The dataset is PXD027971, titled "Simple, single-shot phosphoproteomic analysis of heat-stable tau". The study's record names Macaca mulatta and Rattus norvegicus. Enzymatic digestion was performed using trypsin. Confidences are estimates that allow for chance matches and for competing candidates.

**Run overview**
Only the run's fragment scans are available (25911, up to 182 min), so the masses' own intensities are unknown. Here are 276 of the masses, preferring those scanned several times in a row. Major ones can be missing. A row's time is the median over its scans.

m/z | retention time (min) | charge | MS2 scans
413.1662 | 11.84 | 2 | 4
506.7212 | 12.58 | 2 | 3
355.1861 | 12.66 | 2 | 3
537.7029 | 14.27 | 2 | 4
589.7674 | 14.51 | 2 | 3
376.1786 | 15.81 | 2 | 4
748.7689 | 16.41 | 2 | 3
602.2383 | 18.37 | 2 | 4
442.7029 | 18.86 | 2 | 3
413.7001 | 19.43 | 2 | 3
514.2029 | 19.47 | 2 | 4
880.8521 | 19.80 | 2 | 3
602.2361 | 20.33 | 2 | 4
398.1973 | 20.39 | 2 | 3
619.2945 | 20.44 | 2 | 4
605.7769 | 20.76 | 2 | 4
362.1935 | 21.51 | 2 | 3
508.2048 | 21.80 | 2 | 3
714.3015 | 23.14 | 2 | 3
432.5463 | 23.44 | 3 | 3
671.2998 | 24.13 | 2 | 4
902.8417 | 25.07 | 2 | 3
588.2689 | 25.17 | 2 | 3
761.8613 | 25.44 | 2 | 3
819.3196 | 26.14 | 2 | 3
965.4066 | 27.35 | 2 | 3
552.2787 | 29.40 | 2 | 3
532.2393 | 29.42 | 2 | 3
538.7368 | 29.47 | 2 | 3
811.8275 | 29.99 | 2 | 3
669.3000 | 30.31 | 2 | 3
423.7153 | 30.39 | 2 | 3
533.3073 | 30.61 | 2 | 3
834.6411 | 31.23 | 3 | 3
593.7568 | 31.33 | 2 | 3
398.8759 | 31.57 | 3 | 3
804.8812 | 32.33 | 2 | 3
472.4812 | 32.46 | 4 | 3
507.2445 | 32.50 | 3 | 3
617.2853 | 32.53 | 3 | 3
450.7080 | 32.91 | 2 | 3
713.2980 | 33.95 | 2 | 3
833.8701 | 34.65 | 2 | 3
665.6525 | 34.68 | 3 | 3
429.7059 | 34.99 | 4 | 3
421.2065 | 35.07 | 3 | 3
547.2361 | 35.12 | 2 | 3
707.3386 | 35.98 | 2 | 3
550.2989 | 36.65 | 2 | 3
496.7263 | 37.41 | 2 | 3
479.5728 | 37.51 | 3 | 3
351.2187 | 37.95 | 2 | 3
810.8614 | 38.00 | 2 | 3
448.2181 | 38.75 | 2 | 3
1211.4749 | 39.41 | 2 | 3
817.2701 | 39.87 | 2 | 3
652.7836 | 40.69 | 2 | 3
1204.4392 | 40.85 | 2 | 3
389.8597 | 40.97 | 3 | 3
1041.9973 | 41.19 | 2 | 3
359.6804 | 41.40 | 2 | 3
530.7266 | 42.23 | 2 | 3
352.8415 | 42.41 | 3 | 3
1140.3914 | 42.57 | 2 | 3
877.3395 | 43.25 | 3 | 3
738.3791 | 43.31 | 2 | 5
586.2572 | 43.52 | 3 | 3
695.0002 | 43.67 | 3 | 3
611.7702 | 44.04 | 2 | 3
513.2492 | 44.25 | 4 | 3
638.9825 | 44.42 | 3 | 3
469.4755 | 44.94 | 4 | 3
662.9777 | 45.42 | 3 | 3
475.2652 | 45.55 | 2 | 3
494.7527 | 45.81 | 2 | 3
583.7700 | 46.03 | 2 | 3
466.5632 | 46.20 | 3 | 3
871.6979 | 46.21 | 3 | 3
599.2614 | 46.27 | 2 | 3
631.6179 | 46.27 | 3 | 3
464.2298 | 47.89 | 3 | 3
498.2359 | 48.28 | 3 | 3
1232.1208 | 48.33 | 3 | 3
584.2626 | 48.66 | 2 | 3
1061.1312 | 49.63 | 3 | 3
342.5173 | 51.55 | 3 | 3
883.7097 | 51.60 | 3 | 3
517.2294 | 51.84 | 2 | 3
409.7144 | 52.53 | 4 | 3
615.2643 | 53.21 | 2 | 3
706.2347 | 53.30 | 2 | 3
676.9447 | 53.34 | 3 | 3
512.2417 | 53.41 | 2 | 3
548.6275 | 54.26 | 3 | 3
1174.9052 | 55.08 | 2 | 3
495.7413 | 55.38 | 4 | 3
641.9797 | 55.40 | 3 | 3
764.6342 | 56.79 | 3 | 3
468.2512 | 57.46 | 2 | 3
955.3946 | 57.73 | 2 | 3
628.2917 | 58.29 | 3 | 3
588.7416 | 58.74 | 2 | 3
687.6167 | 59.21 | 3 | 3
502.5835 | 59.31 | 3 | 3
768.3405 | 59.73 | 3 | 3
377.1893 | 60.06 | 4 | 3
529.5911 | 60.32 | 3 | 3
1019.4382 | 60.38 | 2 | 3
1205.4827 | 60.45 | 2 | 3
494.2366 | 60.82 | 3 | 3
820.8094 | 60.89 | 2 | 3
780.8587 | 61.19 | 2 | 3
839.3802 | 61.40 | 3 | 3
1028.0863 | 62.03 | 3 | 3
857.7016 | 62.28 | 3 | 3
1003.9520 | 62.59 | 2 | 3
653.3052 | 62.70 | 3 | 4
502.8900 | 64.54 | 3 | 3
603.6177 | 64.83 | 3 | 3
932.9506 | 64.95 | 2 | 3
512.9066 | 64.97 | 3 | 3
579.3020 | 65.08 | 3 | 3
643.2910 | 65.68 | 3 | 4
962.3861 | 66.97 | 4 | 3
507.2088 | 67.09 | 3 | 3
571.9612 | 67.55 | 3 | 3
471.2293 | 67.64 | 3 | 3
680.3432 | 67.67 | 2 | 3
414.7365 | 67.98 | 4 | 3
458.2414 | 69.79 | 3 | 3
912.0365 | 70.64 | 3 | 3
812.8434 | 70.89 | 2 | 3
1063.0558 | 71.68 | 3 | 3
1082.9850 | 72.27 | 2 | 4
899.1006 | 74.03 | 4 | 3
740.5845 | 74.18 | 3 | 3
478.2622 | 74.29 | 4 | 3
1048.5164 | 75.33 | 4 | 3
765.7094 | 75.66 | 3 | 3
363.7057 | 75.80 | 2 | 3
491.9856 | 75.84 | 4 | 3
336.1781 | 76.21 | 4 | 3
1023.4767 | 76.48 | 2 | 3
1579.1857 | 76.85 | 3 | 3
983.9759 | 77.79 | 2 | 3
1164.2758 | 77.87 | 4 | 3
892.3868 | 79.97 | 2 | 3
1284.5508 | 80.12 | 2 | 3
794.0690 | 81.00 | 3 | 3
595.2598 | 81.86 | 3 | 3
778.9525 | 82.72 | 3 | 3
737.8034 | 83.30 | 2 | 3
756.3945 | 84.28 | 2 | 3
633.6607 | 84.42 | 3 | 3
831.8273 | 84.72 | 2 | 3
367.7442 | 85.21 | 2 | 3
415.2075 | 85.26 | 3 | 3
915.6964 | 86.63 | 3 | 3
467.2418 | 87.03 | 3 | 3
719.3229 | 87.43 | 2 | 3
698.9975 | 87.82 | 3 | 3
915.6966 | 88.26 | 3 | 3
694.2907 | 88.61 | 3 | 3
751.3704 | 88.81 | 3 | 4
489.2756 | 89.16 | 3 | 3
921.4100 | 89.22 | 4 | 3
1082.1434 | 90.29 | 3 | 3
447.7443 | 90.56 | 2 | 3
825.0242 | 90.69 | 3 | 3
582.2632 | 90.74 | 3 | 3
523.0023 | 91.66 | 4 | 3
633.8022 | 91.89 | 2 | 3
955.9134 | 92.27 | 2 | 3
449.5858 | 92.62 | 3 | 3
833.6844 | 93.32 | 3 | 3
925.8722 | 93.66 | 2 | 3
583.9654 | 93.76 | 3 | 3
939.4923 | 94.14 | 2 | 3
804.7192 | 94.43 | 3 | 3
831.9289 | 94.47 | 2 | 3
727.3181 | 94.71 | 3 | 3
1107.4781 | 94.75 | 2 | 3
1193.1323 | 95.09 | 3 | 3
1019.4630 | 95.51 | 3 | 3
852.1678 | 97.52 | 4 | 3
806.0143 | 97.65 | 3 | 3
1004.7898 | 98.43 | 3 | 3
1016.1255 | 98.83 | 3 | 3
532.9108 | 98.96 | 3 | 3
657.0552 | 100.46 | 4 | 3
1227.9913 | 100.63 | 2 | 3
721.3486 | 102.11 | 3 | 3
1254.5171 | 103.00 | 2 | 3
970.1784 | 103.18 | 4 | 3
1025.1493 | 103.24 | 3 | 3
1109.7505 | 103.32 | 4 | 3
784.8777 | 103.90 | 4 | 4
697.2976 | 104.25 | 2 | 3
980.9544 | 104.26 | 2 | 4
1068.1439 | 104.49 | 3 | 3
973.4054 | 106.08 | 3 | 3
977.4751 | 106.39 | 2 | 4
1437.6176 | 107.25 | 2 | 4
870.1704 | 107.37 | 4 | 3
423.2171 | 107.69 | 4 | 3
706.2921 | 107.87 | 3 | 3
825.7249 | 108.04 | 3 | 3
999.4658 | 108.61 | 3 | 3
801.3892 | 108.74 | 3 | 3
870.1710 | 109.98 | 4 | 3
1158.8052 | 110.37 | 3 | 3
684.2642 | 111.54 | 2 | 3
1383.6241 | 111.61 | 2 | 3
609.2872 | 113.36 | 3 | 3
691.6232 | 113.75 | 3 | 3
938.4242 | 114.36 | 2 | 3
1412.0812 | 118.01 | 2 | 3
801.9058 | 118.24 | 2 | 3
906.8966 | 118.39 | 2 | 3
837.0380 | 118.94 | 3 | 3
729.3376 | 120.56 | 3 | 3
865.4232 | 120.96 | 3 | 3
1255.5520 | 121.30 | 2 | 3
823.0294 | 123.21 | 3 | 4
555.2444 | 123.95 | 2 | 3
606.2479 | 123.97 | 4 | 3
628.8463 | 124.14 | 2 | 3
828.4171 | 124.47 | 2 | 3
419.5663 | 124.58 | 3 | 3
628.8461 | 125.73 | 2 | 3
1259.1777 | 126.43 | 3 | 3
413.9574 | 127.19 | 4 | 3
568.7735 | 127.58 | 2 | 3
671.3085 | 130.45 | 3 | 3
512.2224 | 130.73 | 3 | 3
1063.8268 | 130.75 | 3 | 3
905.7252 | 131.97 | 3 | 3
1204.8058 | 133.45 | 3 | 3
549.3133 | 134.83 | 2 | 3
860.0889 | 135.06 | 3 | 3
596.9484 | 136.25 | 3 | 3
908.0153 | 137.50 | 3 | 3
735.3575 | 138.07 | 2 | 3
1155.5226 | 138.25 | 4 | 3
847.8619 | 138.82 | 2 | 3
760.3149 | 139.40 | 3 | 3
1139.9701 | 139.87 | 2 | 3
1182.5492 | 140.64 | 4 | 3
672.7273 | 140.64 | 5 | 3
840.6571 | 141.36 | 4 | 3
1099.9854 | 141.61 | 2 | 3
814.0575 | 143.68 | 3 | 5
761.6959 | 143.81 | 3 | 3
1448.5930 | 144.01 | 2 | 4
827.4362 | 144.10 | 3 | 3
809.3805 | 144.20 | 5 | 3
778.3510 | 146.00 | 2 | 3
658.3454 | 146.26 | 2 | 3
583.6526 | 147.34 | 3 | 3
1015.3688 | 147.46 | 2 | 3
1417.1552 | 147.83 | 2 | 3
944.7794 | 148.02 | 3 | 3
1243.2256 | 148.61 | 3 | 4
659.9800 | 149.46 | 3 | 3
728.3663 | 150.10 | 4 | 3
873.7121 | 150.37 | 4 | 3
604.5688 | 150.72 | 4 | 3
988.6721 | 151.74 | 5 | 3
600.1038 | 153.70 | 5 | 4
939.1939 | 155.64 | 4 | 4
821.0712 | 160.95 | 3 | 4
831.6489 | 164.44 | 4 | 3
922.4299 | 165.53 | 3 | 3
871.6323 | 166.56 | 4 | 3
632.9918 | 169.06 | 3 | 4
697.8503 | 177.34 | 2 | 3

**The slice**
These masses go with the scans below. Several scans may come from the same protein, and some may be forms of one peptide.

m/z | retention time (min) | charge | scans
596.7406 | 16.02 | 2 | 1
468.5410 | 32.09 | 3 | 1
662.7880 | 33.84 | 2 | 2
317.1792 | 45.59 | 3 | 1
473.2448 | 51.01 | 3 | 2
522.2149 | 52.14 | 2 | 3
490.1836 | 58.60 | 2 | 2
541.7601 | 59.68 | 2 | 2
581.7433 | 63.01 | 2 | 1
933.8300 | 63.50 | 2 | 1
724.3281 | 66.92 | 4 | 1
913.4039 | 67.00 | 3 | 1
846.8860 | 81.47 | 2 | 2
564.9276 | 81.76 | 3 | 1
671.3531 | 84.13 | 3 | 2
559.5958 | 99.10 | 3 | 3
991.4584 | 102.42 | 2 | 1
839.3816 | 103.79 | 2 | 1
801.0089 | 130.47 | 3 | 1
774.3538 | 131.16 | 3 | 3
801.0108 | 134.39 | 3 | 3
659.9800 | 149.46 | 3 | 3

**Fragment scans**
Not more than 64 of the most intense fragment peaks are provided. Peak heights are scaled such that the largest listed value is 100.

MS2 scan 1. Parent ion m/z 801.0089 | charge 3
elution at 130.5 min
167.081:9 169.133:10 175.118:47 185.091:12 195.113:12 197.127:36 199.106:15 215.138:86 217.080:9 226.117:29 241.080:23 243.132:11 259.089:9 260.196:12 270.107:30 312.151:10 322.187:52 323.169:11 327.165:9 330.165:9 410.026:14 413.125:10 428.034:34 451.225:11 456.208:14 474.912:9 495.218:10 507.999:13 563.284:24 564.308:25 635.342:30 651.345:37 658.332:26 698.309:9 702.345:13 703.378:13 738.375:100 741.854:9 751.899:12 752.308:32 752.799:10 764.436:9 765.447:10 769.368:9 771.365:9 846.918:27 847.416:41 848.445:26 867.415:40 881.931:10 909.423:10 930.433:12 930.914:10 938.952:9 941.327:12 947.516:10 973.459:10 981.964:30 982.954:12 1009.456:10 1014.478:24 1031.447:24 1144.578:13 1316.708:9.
Fragment ions:
  175.118 y1
  322.187 y2
  451.225 y3
  226.117 y3(2+)
  564.308 y4
  651.345 y5
  738.375 y6
  867.415 y7
  1014.478 y8
  243.132 b2
  330.165 b3
  741.854 y12-H3PO4(2+)
  846.918 y14-H3PO4(2+)
  312.151 b3-H2O
  215.138 a2
  217.080 internal-ES
  847.416 y14-H3PO4(2+) M+1
Call: ELSNS[Phospho]PLRENS[Phospho]FESSLEFR - fairly high, 90%; else ELS[Phospho]NSPLRENS[Phospho]FESSLEFR - very low, 5%
Same sequence; the site is what is uncertain.

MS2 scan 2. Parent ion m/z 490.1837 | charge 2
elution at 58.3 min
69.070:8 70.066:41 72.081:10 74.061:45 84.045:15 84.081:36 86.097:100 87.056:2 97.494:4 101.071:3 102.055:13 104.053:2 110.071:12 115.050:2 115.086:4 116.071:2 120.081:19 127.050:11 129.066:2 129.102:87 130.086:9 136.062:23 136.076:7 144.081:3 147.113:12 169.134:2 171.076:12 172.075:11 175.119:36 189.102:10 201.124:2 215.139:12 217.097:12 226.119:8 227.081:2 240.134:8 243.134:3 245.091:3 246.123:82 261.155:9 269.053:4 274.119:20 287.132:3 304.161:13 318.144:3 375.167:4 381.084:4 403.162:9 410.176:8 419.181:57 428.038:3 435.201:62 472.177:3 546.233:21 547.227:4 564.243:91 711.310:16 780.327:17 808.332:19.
Fragment ions:
  175.119 y1
  304.161 y2
  435.201 y3
  564.243 y4
  711.310 y5
  269.053 b2
  287.132 y2-NH3
  546.233 y4-H2O
  780.327 y6-H3PO4
  171.076 b2-H3PO4
  318.144 b3-H3PO4
  74.061 a1
  84.045 immonium E-H2O
  102.055 immonium E
  104.053 immonium M
  120.081 immonium F
Call: TS[Phospho]FEMER - fairly high, 95%

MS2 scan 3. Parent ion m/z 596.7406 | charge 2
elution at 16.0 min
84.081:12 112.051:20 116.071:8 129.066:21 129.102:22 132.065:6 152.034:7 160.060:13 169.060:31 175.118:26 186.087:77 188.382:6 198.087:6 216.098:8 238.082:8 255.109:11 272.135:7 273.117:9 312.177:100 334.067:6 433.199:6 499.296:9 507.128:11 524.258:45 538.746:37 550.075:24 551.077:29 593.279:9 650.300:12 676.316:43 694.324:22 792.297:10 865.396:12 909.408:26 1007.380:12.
Fragment ions:
  175.118 y1
  312.177 y2
  524.258 y4
  792.297 y6
  1007.380 y8
  186.087 b2
  273.117 b3
  593.279 y5-H3PO4
  694.324 y6-H3PO4
  909.408 y8-H3PO4
  169.060 b2-NH3
  255.109 b3-H2O
  198.087 internal-QS-H2O
  216.098 internal-QS
Call: GQSQTS[Phospho]PDHR - high, 98%

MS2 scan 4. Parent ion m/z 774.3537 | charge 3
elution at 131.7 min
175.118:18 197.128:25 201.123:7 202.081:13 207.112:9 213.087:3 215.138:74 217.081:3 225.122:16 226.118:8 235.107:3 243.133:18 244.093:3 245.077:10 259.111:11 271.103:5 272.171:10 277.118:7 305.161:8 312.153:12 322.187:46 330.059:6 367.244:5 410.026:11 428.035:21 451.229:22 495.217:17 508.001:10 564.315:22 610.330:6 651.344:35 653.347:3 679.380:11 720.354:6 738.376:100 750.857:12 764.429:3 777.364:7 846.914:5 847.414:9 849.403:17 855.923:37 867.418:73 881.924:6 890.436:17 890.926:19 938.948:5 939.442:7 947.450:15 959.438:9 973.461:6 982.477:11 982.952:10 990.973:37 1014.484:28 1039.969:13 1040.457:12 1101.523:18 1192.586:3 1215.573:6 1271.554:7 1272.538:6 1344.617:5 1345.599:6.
Relative to scan 1, the neutral mass is about 79.97 Da lighter. Recurring here: scan 1's y2, y3, y3(2+), y4, y5, y6, y7 and y8.
Fragment ions:
  175.118 y1
  322.187 y2
  451.229 y3
  226.118 y3(2+)
  564.315 y4
  651.344 y5
  738.376 y6
  867.418 y7
  1014.484 y8
  1101.523 y9
  1215.573 y10
  1344.617 y11
  750.857 y12(2+)
  855.923 y14(2+)
  1039.969 y17(2+)
  243.133 b2
  305.161 y2-NH3
  849.403 y7-H2O
  846.914 y14-H2O(2+)
  847.414 y14-NH3(2+)
  890.436 y15-H3PO4(2+)
  947.450 y16-H3PO4(2+)
  990.973 y17-H3PO4(2+)
  225.122 b2-H2O
  312.153 b3-H2O
  959.438 b8-H2O
  215.138 a2
  201.123 internal-LS
  202.081 internal-SN
  207.112 internal-SF-CO
  217.081 internal-ES
  235.107 internal-SF
  244.093 internal-EN
  277.118 internal-FE
  367.244 internal-PLR
  610.330 internal-PLREN
Call: ELSNS[Phospho]PLRENSFESSLEFR - high, 99%

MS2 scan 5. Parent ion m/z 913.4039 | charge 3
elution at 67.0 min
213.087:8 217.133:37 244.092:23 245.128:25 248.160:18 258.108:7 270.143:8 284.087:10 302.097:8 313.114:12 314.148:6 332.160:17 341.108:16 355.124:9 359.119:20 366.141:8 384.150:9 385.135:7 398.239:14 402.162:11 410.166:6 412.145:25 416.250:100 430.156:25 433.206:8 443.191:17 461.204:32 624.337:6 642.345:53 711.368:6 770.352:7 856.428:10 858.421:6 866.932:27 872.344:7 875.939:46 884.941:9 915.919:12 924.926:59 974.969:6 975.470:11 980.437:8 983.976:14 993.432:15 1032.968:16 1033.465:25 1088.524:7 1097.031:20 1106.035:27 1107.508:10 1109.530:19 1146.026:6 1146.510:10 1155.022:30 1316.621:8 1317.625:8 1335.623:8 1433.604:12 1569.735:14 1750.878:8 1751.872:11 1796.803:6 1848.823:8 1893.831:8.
Fragment ions:
  248.160 y2
  416.250 y4
  642.345 y6
  993.432 y9
  924.926 y17(2+)
  1032.968 y19(2+)
  1155.022 y21(2+)
  244.092 b3
  359.119 b4
  430.156 b5
  398.239 y4-H2O
  624.337 y6-H2O
  711.368 y7-H3PO4
  1750.878 y17-H3PO4
  875.939 y17-H3PO4(2+)
  915.919 y17-H2O(2+)
  980.437 y18-H2O(2+)
  983.976 y19-H3PO4(2+)
  1106.035 y21-H3PO4(2+)
  1146.026 y21-H2O(2+)
  1146.510 y21-NH3(2+)
  341.108 b4-H2O
  412.145 b5-H2O
  872.344 b9-H2O
  402.162 a5
  217.133 internal-PF-CO
  245.128 internal-PF
  270.143 internal-PAT
  284.087 internal-EGD-H2O
  302.097 internal-EGD
  314.148 internal-PFS-H2O
  332.160 internal-PFS
  461.204 internal-PFSE
  1033.465 y19(2+) M+1
  1751.872 y17-H3PO4 M+1
Call: GEGDAPFSEPGTTNTQRPSS[Phospho]PEPATK - fairly high, 85%

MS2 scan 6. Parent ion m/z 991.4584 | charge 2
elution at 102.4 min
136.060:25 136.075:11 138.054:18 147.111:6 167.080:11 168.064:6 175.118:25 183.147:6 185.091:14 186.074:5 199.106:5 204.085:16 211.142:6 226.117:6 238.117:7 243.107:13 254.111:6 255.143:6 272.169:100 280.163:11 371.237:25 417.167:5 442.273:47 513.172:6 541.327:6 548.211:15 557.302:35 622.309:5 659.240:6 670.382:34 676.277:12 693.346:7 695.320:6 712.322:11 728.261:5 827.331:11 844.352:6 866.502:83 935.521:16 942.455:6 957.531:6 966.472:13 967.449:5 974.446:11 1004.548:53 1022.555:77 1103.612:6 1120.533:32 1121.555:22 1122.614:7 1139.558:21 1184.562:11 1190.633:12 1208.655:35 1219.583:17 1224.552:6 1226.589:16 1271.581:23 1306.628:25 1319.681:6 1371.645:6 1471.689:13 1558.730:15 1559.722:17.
Fragment ions:
  175.118 y1
  272.169 y2
  371.237 y3
  442.273 y4
  557.302 y5
  670.382 y6
  866.502 y8
  1120.533 y10
  1306.628 y12
  548.211 b6
  255.143 y2-NH3
  935.521 y9-H3PO4
  1022.555 y10-H3PO4
  1208.655 y12-H3PO4
  659.240 b7-NH3
  844.352 b9-H2O
  942.455 parent-H3PO4(2+)
  243.107 internal-NQ
  417.167 internal-SSNQ
Call: AGMSSNQSVSS[Phospho]PVLDAVPR - high, 98%

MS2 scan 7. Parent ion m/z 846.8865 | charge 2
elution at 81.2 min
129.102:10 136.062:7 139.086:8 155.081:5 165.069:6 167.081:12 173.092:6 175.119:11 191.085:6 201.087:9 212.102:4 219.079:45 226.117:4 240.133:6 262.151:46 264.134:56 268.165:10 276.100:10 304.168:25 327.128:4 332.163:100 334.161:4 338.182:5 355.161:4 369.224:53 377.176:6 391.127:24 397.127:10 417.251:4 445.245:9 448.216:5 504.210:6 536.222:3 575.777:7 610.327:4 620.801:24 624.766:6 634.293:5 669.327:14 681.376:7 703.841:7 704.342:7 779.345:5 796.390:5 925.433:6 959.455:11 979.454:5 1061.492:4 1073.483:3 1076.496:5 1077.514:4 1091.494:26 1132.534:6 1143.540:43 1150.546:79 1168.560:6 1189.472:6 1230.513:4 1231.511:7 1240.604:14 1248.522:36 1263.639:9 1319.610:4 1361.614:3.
Fragment ions:
  175.119 y1
  369.224 y3
  536.222 y4
  779.345 y7
  1248.522 y11
  624.766 y11(2+)
  1361.614 y12
  219.079 b2
  332.163 b3
  445.245 b4
  610.327 y6-H3PO4
  796.390 y8-H3PO4
  925.433 y9-H3PO4
  1150.546 y11-H3PO4
  1230.513 y11-H2O
  575.777 y11-H3PO4(2+)
  1263.639 y12-H3PO4
  155.081 b2-CH4SO
  268.165 b3-CH4SO
  191.085 a2
  304.168 a3
  417.251 a4
  173.092 internal-AT
  226.117 internal-PQ
  355.161 internal-PQE
Call: M[Oxidation]ALLPQEDATAS[Phospho]PPR - high, 98%

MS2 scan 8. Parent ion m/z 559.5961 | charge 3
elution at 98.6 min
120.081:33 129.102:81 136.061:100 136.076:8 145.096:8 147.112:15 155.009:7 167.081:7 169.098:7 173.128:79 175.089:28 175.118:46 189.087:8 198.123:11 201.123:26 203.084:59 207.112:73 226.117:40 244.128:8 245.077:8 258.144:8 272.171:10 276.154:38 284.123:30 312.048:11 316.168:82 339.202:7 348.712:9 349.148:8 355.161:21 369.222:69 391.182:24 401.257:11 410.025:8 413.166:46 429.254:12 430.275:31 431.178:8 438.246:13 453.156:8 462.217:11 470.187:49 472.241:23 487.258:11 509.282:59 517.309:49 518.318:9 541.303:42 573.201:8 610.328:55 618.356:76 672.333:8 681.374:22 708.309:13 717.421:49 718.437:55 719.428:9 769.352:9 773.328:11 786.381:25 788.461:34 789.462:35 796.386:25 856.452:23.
Compared with scan 7, the neutral mass is about 15.99 Da lighter. Recurring here: that scan's y1 and y3. Shifted by that mass: scan 7's b2 to 203.084, b3 to 316.168, b4 to 429.254.
Fragment ions:
  175.118 y1
  272.171 y2
  369.222 y3
  708.309 y6
  203.084 b2
  316.168 b3
  429.254 b4
  438.246 y4-H3PO4
  509.282 y5-H3PO4
  610.328 y6-H3PO4
  681.374 y7-H3PO4
  796.386 y8-H3PO4
  175.089 a2
  401.257 a4
  226.117 internal-ATA-H2O
  244.128 internal-ATA
  339.202 internal-LPQ
  355.161 internal-PQE
  470.187 internal-PQED
Call: MALLPQEDATAS[Phospho]PPR - high, 99%
Probable co-eluting peptide: TVEEAENIAVTSGVVR (3+, m/z 558.63): b2 201.123, y4 430.275, y5 517.309, y6 618.356, y7 717.421, b7 773.328, y8 788.461

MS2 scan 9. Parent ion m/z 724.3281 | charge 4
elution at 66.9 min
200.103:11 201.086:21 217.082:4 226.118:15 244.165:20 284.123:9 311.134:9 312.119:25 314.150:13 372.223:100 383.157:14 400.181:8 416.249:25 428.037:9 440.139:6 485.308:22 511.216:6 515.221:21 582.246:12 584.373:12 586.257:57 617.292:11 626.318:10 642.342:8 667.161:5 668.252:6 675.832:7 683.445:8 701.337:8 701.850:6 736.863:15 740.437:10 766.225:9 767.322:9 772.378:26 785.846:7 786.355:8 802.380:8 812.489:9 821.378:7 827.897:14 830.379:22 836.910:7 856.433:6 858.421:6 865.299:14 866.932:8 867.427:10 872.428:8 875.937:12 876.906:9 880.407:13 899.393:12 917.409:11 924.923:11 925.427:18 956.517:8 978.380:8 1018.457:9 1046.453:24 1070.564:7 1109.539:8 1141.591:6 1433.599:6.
Compared with scan 5, the neutral mass is about 156.09 Da heavier. Shared peaks include that scan's y4, y6 and y17(2+). Moved by the same mass: that scan's b4 to 515.221 (b5 here), b5 to 586.257 (b6 here).
Fragment ions:
  416.249 y4
  642.342 y6
  924.923 y17(2+)
  515.221 b5
  586.257 b6
  830.379 b8
  917.409 b9
  1046.453 b10
  875.937 y17-H3PO4(2+)
  899.393 b9-H2O
  802.380 a8
  1018.457 a10
  284.123 internal-DAP
  925.427 y17(2+) M+1
Call: RGEGDAPFSEPGTTNTQRPSS[Phospho]PEPATK - low, 60%; else RGEGDAPFSEPGTTNTQRPS[Phospho]SPEPATK - very low, 10%; else RGEGDAPFSEPGT[Phospho]TNTQRPSSPEPATK - very low, 5%; else RGEGDAPFSEPGTT[Phospho]NTQRPSSPEPATK - very low, 5%
Same sequence; the site is what is uncertain.

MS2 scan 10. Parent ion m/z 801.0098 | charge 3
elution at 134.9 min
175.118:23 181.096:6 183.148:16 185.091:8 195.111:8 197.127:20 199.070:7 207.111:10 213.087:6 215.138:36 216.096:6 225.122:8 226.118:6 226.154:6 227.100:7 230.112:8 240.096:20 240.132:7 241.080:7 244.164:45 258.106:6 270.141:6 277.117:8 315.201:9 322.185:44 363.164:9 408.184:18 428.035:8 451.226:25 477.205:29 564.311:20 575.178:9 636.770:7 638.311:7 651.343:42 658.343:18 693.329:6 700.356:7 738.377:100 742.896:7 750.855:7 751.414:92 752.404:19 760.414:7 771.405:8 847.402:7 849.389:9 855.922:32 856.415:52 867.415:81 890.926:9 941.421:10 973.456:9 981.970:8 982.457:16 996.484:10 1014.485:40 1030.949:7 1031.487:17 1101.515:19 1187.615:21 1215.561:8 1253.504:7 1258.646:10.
Same precursor as scan 1, but 4 min later. A modification may sit on another residue here, which would move the fragments between the two sites. Recurring here: that scan's y2, y3, y3(2+), y4, y5, y6, y7 and y8.
Fragment ions:
  175.118 y1
  322.185 y2
  451.226 y3
  226.118 y3(2+)
  564.311 y4
  651.343 y5
  738.377 y6
  867.415 y7
  1014.485 y8
  1101.515 y9
  1215.561 y10
  750.855 y12(2+)
  855.922 y14(2+)
  996.484 y8-H2O
  847.402 y14-NH3(2+)
  1030.949 y17-H3PO4(2+)
  225.122 b2-H2O
  215.138 a2
  277.117 internal-FE
Call: ELS[Phospho]NS[Phospho]PLRENSFESSLEFR - high, 99%

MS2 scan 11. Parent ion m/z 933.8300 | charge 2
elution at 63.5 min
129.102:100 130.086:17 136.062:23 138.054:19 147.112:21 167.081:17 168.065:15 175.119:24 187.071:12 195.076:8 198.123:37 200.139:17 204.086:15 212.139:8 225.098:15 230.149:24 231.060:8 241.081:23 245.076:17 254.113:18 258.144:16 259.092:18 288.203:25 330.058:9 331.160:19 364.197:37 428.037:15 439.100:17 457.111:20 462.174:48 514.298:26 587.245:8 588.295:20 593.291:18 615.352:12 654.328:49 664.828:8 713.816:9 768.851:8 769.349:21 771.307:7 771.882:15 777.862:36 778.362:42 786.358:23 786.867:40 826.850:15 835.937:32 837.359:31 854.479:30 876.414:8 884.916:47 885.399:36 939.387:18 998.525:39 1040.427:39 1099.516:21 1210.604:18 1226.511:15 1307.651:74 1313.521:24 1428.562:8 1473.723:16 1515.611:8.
Fragment ions: none made
Call: none found

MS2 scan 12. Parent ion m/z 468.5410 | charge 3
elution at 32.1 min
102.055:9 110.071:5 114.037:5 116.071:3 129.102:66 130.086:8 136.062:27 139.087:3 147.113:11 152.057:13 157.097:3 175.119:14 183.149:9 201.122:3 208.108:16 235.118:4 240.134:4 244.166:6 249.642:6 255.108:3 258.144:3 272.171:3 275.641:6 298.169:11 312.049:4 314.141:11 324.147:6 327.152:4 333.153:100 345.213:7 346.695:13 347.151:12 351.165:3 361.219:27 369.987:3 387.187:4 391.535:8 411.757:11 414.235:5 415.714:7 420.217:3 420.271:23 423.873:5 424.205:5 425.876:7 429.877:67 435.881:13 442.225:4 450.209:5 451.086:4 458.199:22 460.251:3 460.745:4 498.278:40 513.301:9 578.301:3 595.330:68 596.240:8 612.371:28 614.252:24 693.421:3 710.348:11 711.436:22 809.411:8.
Fragment ions:
  175.119 y1
  361.219 y3
  498.278 y4
  249.642 y4(2+)
  595.330 y5
  298.169 y5(2+)
  346.695 y6(2+)
  458.199 b4
  578.301 y5-NH3
  255.108 b2-NH3
  614.252 b6-H3PO4
  435.881 parent-H3PO4(3+)
  102.055 immonium E
  110.071 immonium H
Call: DRGESS[Phospho]PPHSVR - medium, 65%; else DRGES[Phospho]SPPHSVR - very low, 35%
Same sequence; the site is what is uncertain.

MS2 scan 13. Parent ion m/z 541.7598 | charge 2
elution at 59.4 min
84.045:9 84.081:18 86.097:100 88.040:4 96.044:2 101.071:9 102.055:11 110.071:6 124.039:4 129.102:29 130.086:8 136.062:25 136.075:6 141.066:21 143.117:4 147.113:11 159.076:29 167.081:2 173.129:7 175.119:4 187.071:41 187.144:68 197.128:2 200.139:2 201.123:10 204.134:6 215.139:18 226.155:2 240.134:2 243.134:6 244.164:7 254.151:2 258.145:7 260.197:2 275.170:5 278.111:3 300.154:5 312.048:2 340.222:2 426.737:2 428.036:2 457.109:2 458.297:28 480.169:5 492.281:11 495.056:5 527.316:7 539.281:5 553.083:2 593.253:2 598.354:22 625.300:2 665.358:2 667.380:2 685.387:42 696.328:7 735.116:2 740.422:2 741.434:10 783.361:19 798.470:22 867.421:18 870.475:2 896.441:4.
Fragment ions:
  147.113 y1
  260.197 y2
  458.297 y4
  625.300 y5
  696.328 y6
  783.361 y7
  896.441 y8
  187.071 b2
  300.154 b3
  129.102 y1-H2O
  130.086 y1-NH3
  527.316 y5-H3PO4
  598.354 y6-H3PO4
  685.387 y7-H3PO4
  798.470 y8-H3PO4
  159.076 a2
  173.129 internal-LS-CO
  187.144 internal-TL-CO
  197.128 internal-TL-H2O
  201.123 internal-LS
  215.139 internal-TL
  243.134 internal-EL
  84.045 immonium E-H2O
  84.081 immonium K-NH3
  86.097 immonium L/I
  102.055 immonium E
Call: GELSAS[Phospho]PTLK - high, 99%

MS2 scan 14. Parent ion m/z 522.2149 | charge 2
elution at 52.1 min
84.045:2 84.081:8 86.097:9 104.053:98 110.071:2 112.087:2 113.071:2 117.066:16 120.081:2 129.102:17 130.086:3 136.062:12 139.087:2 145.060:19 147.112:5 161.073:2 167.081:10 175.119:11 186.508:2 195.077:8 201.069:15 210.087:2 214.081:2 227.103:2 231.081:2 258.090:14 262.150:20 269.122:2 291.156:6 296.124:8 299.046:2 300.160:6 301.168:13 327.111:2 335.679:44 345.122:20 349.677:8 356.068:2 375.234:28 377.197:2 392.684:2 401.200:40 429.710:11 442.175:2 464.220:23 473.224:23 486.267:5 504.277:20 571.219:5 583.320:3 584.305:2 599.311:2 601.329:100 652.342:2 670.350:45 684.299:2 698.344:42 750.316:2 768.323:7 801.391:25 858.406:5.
Fragment ions:
  175.119 y1
  262.150 y2
  375.234 y3
  504.277 y4
  601.329 y5
  301.168 y5(2+)
  768.323 y6
  145.060 b2
  486.267 y4-H2O
  583.320 y5-H2O
  584.305 y5-NH3
  670.350 y6-H3PO4
  750.316 y6-H2O
  335.679 y6-H3PO4(2+)
  801.391 y7-H3PO4
  401.200 y7-H3PO4(2+)
  858.406 y8-H3PO4
  429.710 y8-H3PO4(2+)
  258.090 b3-H2O
  345.122 b4-H3PO4
  442.175 b5-H3PO4
  571.219 b6-H3PO4
  684.299 b7-H3PO4
  117.066 a2
  473.224 parent-H3PO4(2+)
  227.103 internal-PE
  299.046 internal-MS[Phospho]
  356.068 internal-GMS[Phospho]
  84.045 immonium E-H2O
  86.097 immonium L/I
  104.053 immonium M
  112.087 immonium R-NH3
Call: SGMS[Phospho]PELSR - high, 99%

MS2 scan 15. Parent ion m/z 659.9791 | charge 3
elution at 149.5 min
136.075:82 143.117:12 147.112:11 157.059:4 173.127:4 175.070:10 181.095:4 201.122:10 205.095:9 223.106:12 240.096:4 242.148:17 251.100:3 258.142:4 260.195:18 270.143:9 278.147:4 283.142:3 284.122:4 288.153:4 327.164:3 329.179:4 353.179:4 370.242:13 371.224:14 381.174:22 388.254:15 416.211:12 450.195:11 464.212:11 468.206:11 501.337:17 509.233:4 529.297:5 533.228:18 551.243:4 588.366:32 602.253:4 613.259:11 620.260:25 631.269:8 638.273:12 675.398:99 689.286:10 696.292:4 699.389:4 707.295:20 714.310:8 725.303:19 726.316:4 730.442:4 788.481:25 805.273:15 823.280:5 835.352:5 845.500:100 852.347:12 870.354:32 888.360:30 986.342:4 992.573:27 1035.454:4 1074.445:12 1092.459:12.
Fragment ions:
  147.112 y1
  260.195 y2
  388.254 y3
  501.337 y4
  588.366 y5
  675.398 y6
  788.481 y7
  845.500 y8
  992.573 y9
  175.070 b2
  823.280 b8
  986.342 b9
  370.242 y3-H2O
  371.224 y3-NH3
  157.059 b2-H2O
  509.233 b6-H3PO4
  638.273 b7-H3PO4
  725.303 b8-H3PO4
  805.273 b8-H2O
  888.360 b9-H3PO4
  1092.459 b11-H3PO4
  173.127 internal-LS-CO
  201.122 internal-LS
  205.095 internal-FG
  223.106 internal-SY-CO
  242.148 internal-LQ
  251.100 internal-SY
  258.142 internal-GLS
  270.143 internal-LSS-H2O
  284.122 internal-PGE
  288.153 internal-LSS
  329.179 internal-SLQ
  381.174 internal-PPGE
  416.211 internal-SSLQ
  468.206 internal-PPGES
  631.269 internal-PPGESY
  136.075 immonium Y
Call: SST[Phospho]PPGESYFGLSSLQLK - fairly high, 90%

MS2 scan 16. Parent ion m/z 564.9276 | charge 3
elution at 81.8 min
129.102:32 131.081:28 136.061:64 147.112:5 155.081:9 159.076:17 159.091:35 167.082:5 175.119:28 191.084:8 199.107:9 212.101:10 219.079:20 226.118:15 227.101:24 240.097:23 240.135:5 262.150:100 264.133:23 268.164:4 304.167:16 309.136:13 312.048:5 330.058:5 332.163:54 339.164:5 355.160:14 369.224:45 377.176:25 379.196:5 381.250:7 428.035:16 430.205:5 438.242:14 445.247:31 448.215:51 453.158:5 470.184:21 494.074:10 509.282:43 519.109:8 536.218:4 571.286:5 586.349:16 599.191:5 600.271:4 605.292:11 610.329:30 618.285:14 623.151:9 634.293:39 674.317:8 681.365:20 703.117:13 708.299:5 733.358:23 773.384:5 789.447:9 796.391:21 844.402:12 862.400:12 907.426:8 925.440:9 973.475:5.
Same neutral mass as scan 7, in a different charge state. Recurring here: that scan's b2, b3, b4, y1, y3 and y4.
Fragment ions:
  175.119 y1
  369.224 y3
  536.218 y4
  708.299 y6
  219.079 b2
  332.163 b3
  445.247 b4
  438.242 y4-H3PO4
  509.282 y5-H3PO4
  610.329 y6-H3PO4
  681.365 y7-H3PO4
  796.391 y8-H3PO4
  925.440 y9-H3PO4
  155.081 b2-CH4SO
  268.164 b3-CH4SO
  381.250 b4-CH4SO
  191.084 a2
  304.167 a3
  355.160 internal-PQE
  470.184 internal-PQED
Call: M[Oxidation]ALLPQEDATAS[Phospho]PPR - high, 99%

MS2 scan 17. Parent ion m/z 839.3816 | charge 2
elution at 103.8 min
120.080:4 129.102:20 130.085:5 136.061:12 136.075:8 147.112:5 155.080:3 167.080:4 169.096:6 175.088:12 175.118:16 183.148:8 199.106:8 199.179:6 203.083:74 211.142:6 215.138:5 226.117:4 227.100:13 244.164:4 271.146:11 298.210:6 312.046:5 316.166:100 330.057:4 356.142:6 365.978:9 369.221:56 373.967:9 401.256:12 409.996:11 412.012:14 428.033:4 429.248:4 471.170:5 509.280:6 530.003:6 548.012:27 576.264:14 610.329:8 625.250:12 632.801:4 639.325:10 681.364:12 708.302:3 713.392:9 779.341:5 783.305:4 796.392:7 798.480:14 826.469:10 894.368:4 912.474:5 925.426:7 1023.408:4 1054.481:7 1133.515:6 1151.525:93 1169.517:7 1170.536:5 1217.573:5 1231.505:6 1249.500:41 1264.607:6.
Compared with scan 8, the neutral mass is about 0.98 Da heavier. The peaks in common include scan 8's b2, b3, b4, y1, y3 and y6.
Fragment ions:
  175.118 y1
  369.221 y3
  708.302 y6
  779.341 y7
  894.368 y8
  1023.408 y9
  1249.500 y11
  625.250 y11(2+)
  203.083 b2
  316.166 b3
  429.248 b4
  509.280 y5-H2O
  610.329 y6-H3PO4
  681.364 y7-H3PO4
  796.392 y8-H3PO4
  925.426 y9-H3PO4
  1054.481 y10-H3PO4
  1151.525 y11-H3PO4
  576.264 y11-H3PO4(2+)
  1264.607 y12-H3PO4
  632.801 y12-H3PO4(2+)
  175.088 a2
  401.256 a4
  183.148 internal-LP-CO
  199.106 internal-PQ[Deamidated]-CO
  211.142 internal-LP
  227.100 internal-PQ[Deamidated]
  298.210 internal-ALL
  356.142 internal-PQ[Deamidated]E
  471.170 internal-PQ[Deamidated]ED
Call: MALLPQ[Deamidated]EDAT[Phospho]ASPPR - fairly high, 90%

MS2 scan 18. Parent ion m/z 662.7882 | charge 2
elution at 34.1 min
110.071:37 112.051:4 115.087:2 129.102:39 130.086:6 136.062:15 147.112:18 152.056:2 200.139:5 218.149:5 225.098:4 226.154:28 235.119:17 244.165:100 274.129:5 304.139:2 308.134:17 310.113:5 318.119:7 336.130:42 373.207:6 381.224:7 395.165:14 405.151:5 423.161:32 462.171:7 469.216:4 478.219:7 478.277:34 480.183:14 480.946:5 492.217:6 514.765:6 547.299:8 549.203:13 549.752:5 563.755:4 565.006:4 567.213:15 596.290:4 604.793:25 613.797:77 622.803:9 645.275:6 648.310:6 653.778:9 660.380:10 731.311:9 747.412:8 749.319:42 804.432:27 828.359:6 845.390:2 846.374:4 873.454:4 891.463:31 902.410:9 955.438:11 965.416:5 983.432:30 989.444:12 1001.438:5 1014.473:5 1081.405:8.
Fragment ions:
  147.112 y1
  244.165 y2
  381.224 y3
  478.277 y4
  645.275 y5
  845.390 y7
  902.410 y8
  989.444 y9
  563.755 y10(2+)
  336.130 b3
  423.161 b4
  480.183 b5
  567.213 b6
  1081.405 b10
  129.102 y1-H2O
  130.086 y1-NH3
  226.154 y2-H2O
  547.299 y5-H3PO4
  660.380 y6-H3PO4
  747.412 y7-H3PO4
  828.359 y7-NH3
  804.432 y8-H3PO4
  891.463 y9-H3PO4
  514.765 y10-H3PO4(2+)
  318.119 b3-H2O
  405.151 b4-H2O
  462.171 b5-H2O
  549.203 b6-H2O
  749.319 b8-H3PO4
  846.374 b9-H3PO4
  983.432 b10-H3PO4
  492.217 b10-H3PO4(2+)
  308.134 a3
  395.165 a4
  613.797 parent-H3PO4(2+)
  653.778 parent-H2O(2+)
  225.098 internal-SH
  235.119 internal-PH
  110.071 immonium H
Call: [Gln->pyro-Glu]-QSHSGSIS[Phospho]PHPK - high, 99%

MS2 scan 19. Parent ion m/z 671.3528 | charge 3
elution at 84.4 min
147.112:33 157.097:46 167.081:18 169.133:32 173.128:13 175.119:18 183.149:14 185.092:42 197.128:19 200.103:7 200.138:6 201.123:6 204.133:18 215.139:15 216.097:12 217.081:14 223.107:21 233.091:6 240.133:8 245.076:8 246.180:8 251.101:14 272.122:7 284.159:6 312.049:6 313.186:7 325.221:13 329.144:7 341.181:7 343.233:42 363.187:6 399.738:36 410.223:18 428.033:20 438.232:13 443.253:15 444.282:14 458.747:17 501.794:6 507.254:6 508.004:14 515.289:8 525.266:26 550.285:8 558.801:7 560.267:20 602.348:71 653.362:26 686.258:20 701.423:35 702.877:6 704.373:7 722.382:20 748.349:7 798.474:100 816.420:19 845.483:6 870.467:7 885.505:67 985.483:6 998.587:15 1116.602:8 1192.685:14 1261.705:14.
Fragment ions:
  147.112 y1
  246.180 y2
  343.233 y3
  444.282 y4
  602.348 y6
  701.423 y7
  798.474 y8
  399.738 y8(2+)
  885.505 y9
  443.253 y9(2+)
  998.587 y10
  1192.685 y12
  185.092 b2
  272.122 b3
  329.144 b4
  525.266 b6
  653.362 b7
  325.221 y3-H2O
  1261.705 y13-H3PO4
  167.081 b2-H2O
  507.254 b6-H2O
  722.382 b8-H3PO4
  410.223 b9-H3PO4(2+)
  458.747 b10-H3PO4(2+)
  515.289 b11-H3PO4(2+)
  1116.602 b12-H3PO4
  558.801 b12-H3PO4(2+)
  157.097 a2
  169.133 internal-PV-CO
  173.128 internal-LS-CO
  197.128 internal-PV
  201.123 internal-LS
  284.159 internal-SPV
  341.181 internal-SGPV
  438.232 internal-PSGPV
Call: SPSGPVKS[Phospho]PPLSPVGTTPVK - high, 99%

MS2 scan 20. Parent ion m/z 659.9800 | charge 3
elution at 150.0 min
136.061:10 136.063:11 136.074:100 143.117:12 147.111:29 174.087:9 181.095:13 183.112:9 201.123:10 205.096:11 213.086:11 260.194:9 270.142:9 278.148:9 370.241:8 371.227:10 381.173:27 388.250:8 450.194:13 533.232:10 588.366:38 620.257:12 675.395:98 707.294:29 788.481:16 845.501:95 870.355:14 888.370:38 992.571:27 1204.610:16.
Fragment ions:
  147.111 y1
  260.194 y2
  388.250 y3
  588.366 y5
  675.395 y6
  788.481 y7
  845.501 y8
  992.571 y9
  370.241 y3-H2O
  371.227 y3-NH3
  888.370 b9-H3PO4
  183.112 internal-LS-H2O
  201.123 internal-LS
  205.096 internal-FG
  381.173 internal-PPGE
  136.074 immonium Y
Call: SST[Phospho]PPGESYFGLSSLQLK - low, 40%; else S[Phospho]STPPGESYFGLSSLQLK - very low, 20%; else SS[Phospho]TPPGESYFGLSSLQLK - very low, 20%; else SSTPPGES[Phospho]YFGLSSLQLK - very low, 10%
Same sequence; the site is what is uncertain.

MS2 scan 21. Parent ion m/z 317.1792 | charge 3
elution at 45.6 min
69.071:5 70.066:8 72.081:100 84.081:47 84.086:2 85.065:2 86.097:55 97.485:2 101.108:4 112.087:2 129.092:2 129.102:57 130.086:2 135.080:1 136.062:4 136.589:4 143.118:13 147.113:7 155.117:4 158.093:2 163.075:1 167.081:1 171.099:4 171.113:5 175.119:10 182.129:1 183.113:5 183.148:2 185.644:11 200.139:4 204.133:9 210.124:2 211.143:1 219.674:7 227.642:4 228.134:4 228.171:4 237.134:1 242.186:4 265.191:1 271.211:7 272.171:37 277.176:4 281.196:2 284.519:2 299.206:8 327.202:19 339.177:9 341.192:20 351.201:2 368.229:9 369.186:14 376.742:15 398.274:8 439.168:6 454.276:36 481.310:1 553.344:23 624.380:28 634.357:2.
Fragment ions:
  175.119 y1
  272.171 y2
  136.589 y2(2+)
  439.168 y3
  228.171 b2
  299.206 b3
  398.274 b4
  158.093 y1-NH3
  341.192 y3-H3PO4
  171.099 y3-H3PO4(2+)
  454.276 y4-H3PO4
  227.642 y4-H3PO4(2+)
  553.344 y5-H3PO4
  277.176 y5-H3PO4(2+)
  624.380 y6-H3PO4
  376.742 y7-H3PO4(2+)
  211.143 b2-NH3
  281.196 b3-H2O
  271.211 a3
  284.519 parent-H3PO4(3+)
  143.118 internal-AV-CO
  171.113 internal-AV
  200.139 internal-KA
  70.066 immonium P
  72.081 immonium V
  84.081 immonium K-NH3
  86.097 immonium L/I
  101.108 immonium K
  112.087 immonium R-NH3
Call: VKAVIS[Phospho]PR - high, 99%

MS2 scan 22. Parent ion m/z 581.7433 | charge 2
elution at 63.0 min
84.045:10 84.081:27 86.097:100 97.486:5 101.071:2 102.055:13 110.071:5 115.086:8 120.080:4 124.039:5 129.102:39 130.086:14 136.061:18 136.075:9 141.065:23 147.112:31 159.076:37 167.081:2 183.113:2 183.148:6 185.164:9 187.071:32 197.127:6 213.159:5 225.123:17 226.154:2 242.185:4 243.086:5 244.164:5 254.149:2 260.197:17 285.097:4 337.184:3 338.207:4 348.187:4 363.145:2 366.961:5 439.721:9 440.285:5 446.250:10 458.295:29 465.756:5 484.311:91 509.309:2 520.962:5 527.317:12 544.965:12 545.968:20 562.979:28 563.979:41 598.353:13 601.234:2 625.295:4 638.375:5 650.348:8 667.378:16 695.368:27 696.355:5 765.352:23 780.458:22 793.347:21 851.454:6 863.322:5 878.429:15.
Compared with scan 13, this peptide measures about 79.97 Da heavier. The peaks in common include scan 13's b2, y1, y2, y4 and y5. Shifted by that mass: that scan's y7 to 863.322.
Fragment ions:
  147.112 y1
  260.197 y2
  458.295 y4
  625.295 y5
  863.322 y7
  187.071 b2
  129.102 y1-H2O
  130.086 y1-NH3
  242.185 y2-H2O
  440.285 y4-H2O
  527.317 y5-H3PO4
  598.353 y6-H3PO4
  765.352 y7-H3PO4
  878.429 y8-H3PO4
  439.721 y8-H3PO4(2+)
  159.076 a2
  84.045 immonium E-H2O
  84.081 immonium K-NH3
  86.097 immonium L/I
  102.055 immonium E
Call: GELS[Phospho]AS[Phospho]PTLK - high, 99%

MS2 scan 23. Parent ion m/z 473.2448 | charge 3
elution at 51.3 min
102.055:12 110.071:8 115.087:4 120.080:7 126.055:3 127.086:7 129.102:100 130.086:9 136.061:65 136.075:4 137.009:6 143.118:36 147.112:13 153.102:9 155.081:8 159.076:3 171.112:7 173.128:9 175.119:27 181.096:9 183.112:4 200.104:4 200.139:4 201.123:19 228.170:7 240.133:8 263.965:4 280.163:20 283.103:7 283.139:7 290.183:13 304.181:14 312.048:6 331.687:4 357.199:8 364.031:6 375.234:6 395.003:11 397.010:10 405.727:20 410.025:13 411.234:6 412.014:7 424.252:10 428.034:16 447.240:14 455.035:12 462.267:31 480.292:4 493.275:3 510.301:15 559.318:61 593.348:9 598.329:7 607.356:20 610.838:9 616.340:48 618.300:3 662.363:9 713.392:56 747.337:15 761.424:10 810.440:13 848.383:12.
Fragment ions:
  175.119 y1
  375.234 y3
  462.267 y4
  559.318 y5
  280.163 y5(2+)
  616.340 y6
  713.392 y7
  357.199 y7(2+)
  810.440 y8
  405.727 y8(2+)
  228.170 b2
  598.329 y6-H2O
  447.240 y9-H3PO4(2+)
  610.838 y12-H3PO4(2+)
  510.301 b5-H3PO4
  607.356 b6-H3PO4
  304.181 b6-H3PO4(2+)
  761.424 b8-H3PO4
  127.086 internal-PG-CO
  155.081 internal-PG
  173.128 internal-SL-CO
  183.112 internal-SL-H2O
  200.104 internal-AQ
  200.139 internal-KA
  201.123 internal-SL
Call: VKAQT[Phospho]PPGPSLSR - high, 99%

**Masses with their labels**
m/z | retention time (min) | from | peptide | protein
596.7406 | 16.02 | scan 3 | GQSQTS[Phospho]PDHR | SRRM2
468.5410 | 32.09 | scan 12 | DRGESS[Phospho]PPHSVR (site uncertain) | Paternally-expressed gene 3 protein (G7NNX9)
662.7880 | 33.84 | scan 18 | [Gln->pyro-Glu]-QSHSGSIS[Phospho]PHPK | SRRM2
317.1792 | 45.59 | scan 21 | VKAVIS[Phospho]PR | SRRM2
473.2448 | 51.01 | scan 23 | VKAQT[Phospho]PPGPSLSR | SRRM2
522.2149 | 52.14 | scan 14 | SGMS[Phospho]PELSR | SRRM2
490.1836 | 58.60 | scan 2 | TS[Phospho]FEMER | Paternally-expressed gene 3 protein (G7NNX9)
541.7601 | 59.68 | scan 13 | GELSAS[Phospho]PTLK | SRRM2
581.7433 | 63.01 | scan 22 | GELS[Phospho]AS[Phospho]PTLK | SRRM2
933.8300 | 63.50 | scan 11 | unlabelled | -
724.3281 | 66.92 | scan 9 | RGEGDAPFSEPGTTNTQRPSS[Phospho]PEPATK (site uncertain) | SRRM2
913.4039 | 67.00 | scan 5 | GEGDAPFSEPGTTNTQRPSS[Phospho]PEPATK | SRRM2
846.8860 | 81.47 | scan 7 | M[Oxidation]ALLPQEDATAS[Phospho]PPR | SRRM2
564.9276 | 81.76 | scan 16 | M[Oxidation]ALLPQEDATAS[Phospho]PPR | SRRM2
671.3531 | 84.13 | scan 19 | SPSGPVKS[Phospho]PPLSPVGTTPVK | C13H2orf49
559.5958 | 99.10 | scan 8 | MALLPQEDATAS[Phospho]PPR | SRRM2
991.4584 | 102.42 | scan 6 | AGMSSNQSVSS[Phospho]PVLDAVPR | SRRM2
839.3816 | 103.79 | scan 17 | MALLPQ[Deamidated]EDAT[Phospho]ASPPR | SRRM2
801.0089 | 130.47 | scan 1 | ELSNS[Phospho]PLRENS[Phospho]FESSLEFR (site uncertain) | SRRM2
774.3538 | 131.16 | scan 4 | ELSNS[Phospho]PLRENSFESSLEFR | SRRM2
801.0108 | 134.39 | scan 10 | ELS[Phospho]NS[Phospho]PLRENSFESSLEFR | SRRM2
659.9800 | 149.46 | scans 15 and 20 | SST[Phospho]PPGESYFGLSSLQLK | SRRM2

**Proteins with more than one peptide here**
- Scans 1, 3, 4, 5, 6, 7, 8, 9, 10, 13, 14, 15, 16, 17, 18, 20, 21, 22 and 23: 12 peptides of Serine/arginine repetitive matrix 2 (SRRM2, A0A1D5RIX1). These scans cover residues 303-329, 919-926, 987-1011, 1041-1068, 1119-1137, 1168-1182, 1316-1334 and 1394-1412 of its 2752 residues.
- Scans 2 and 12: 2 peptides of Paternally-expressed gene 3 protein (EGK_11120, G7NNX9). These scans cover residues 145-156 and 201-207 of its 1476 residues.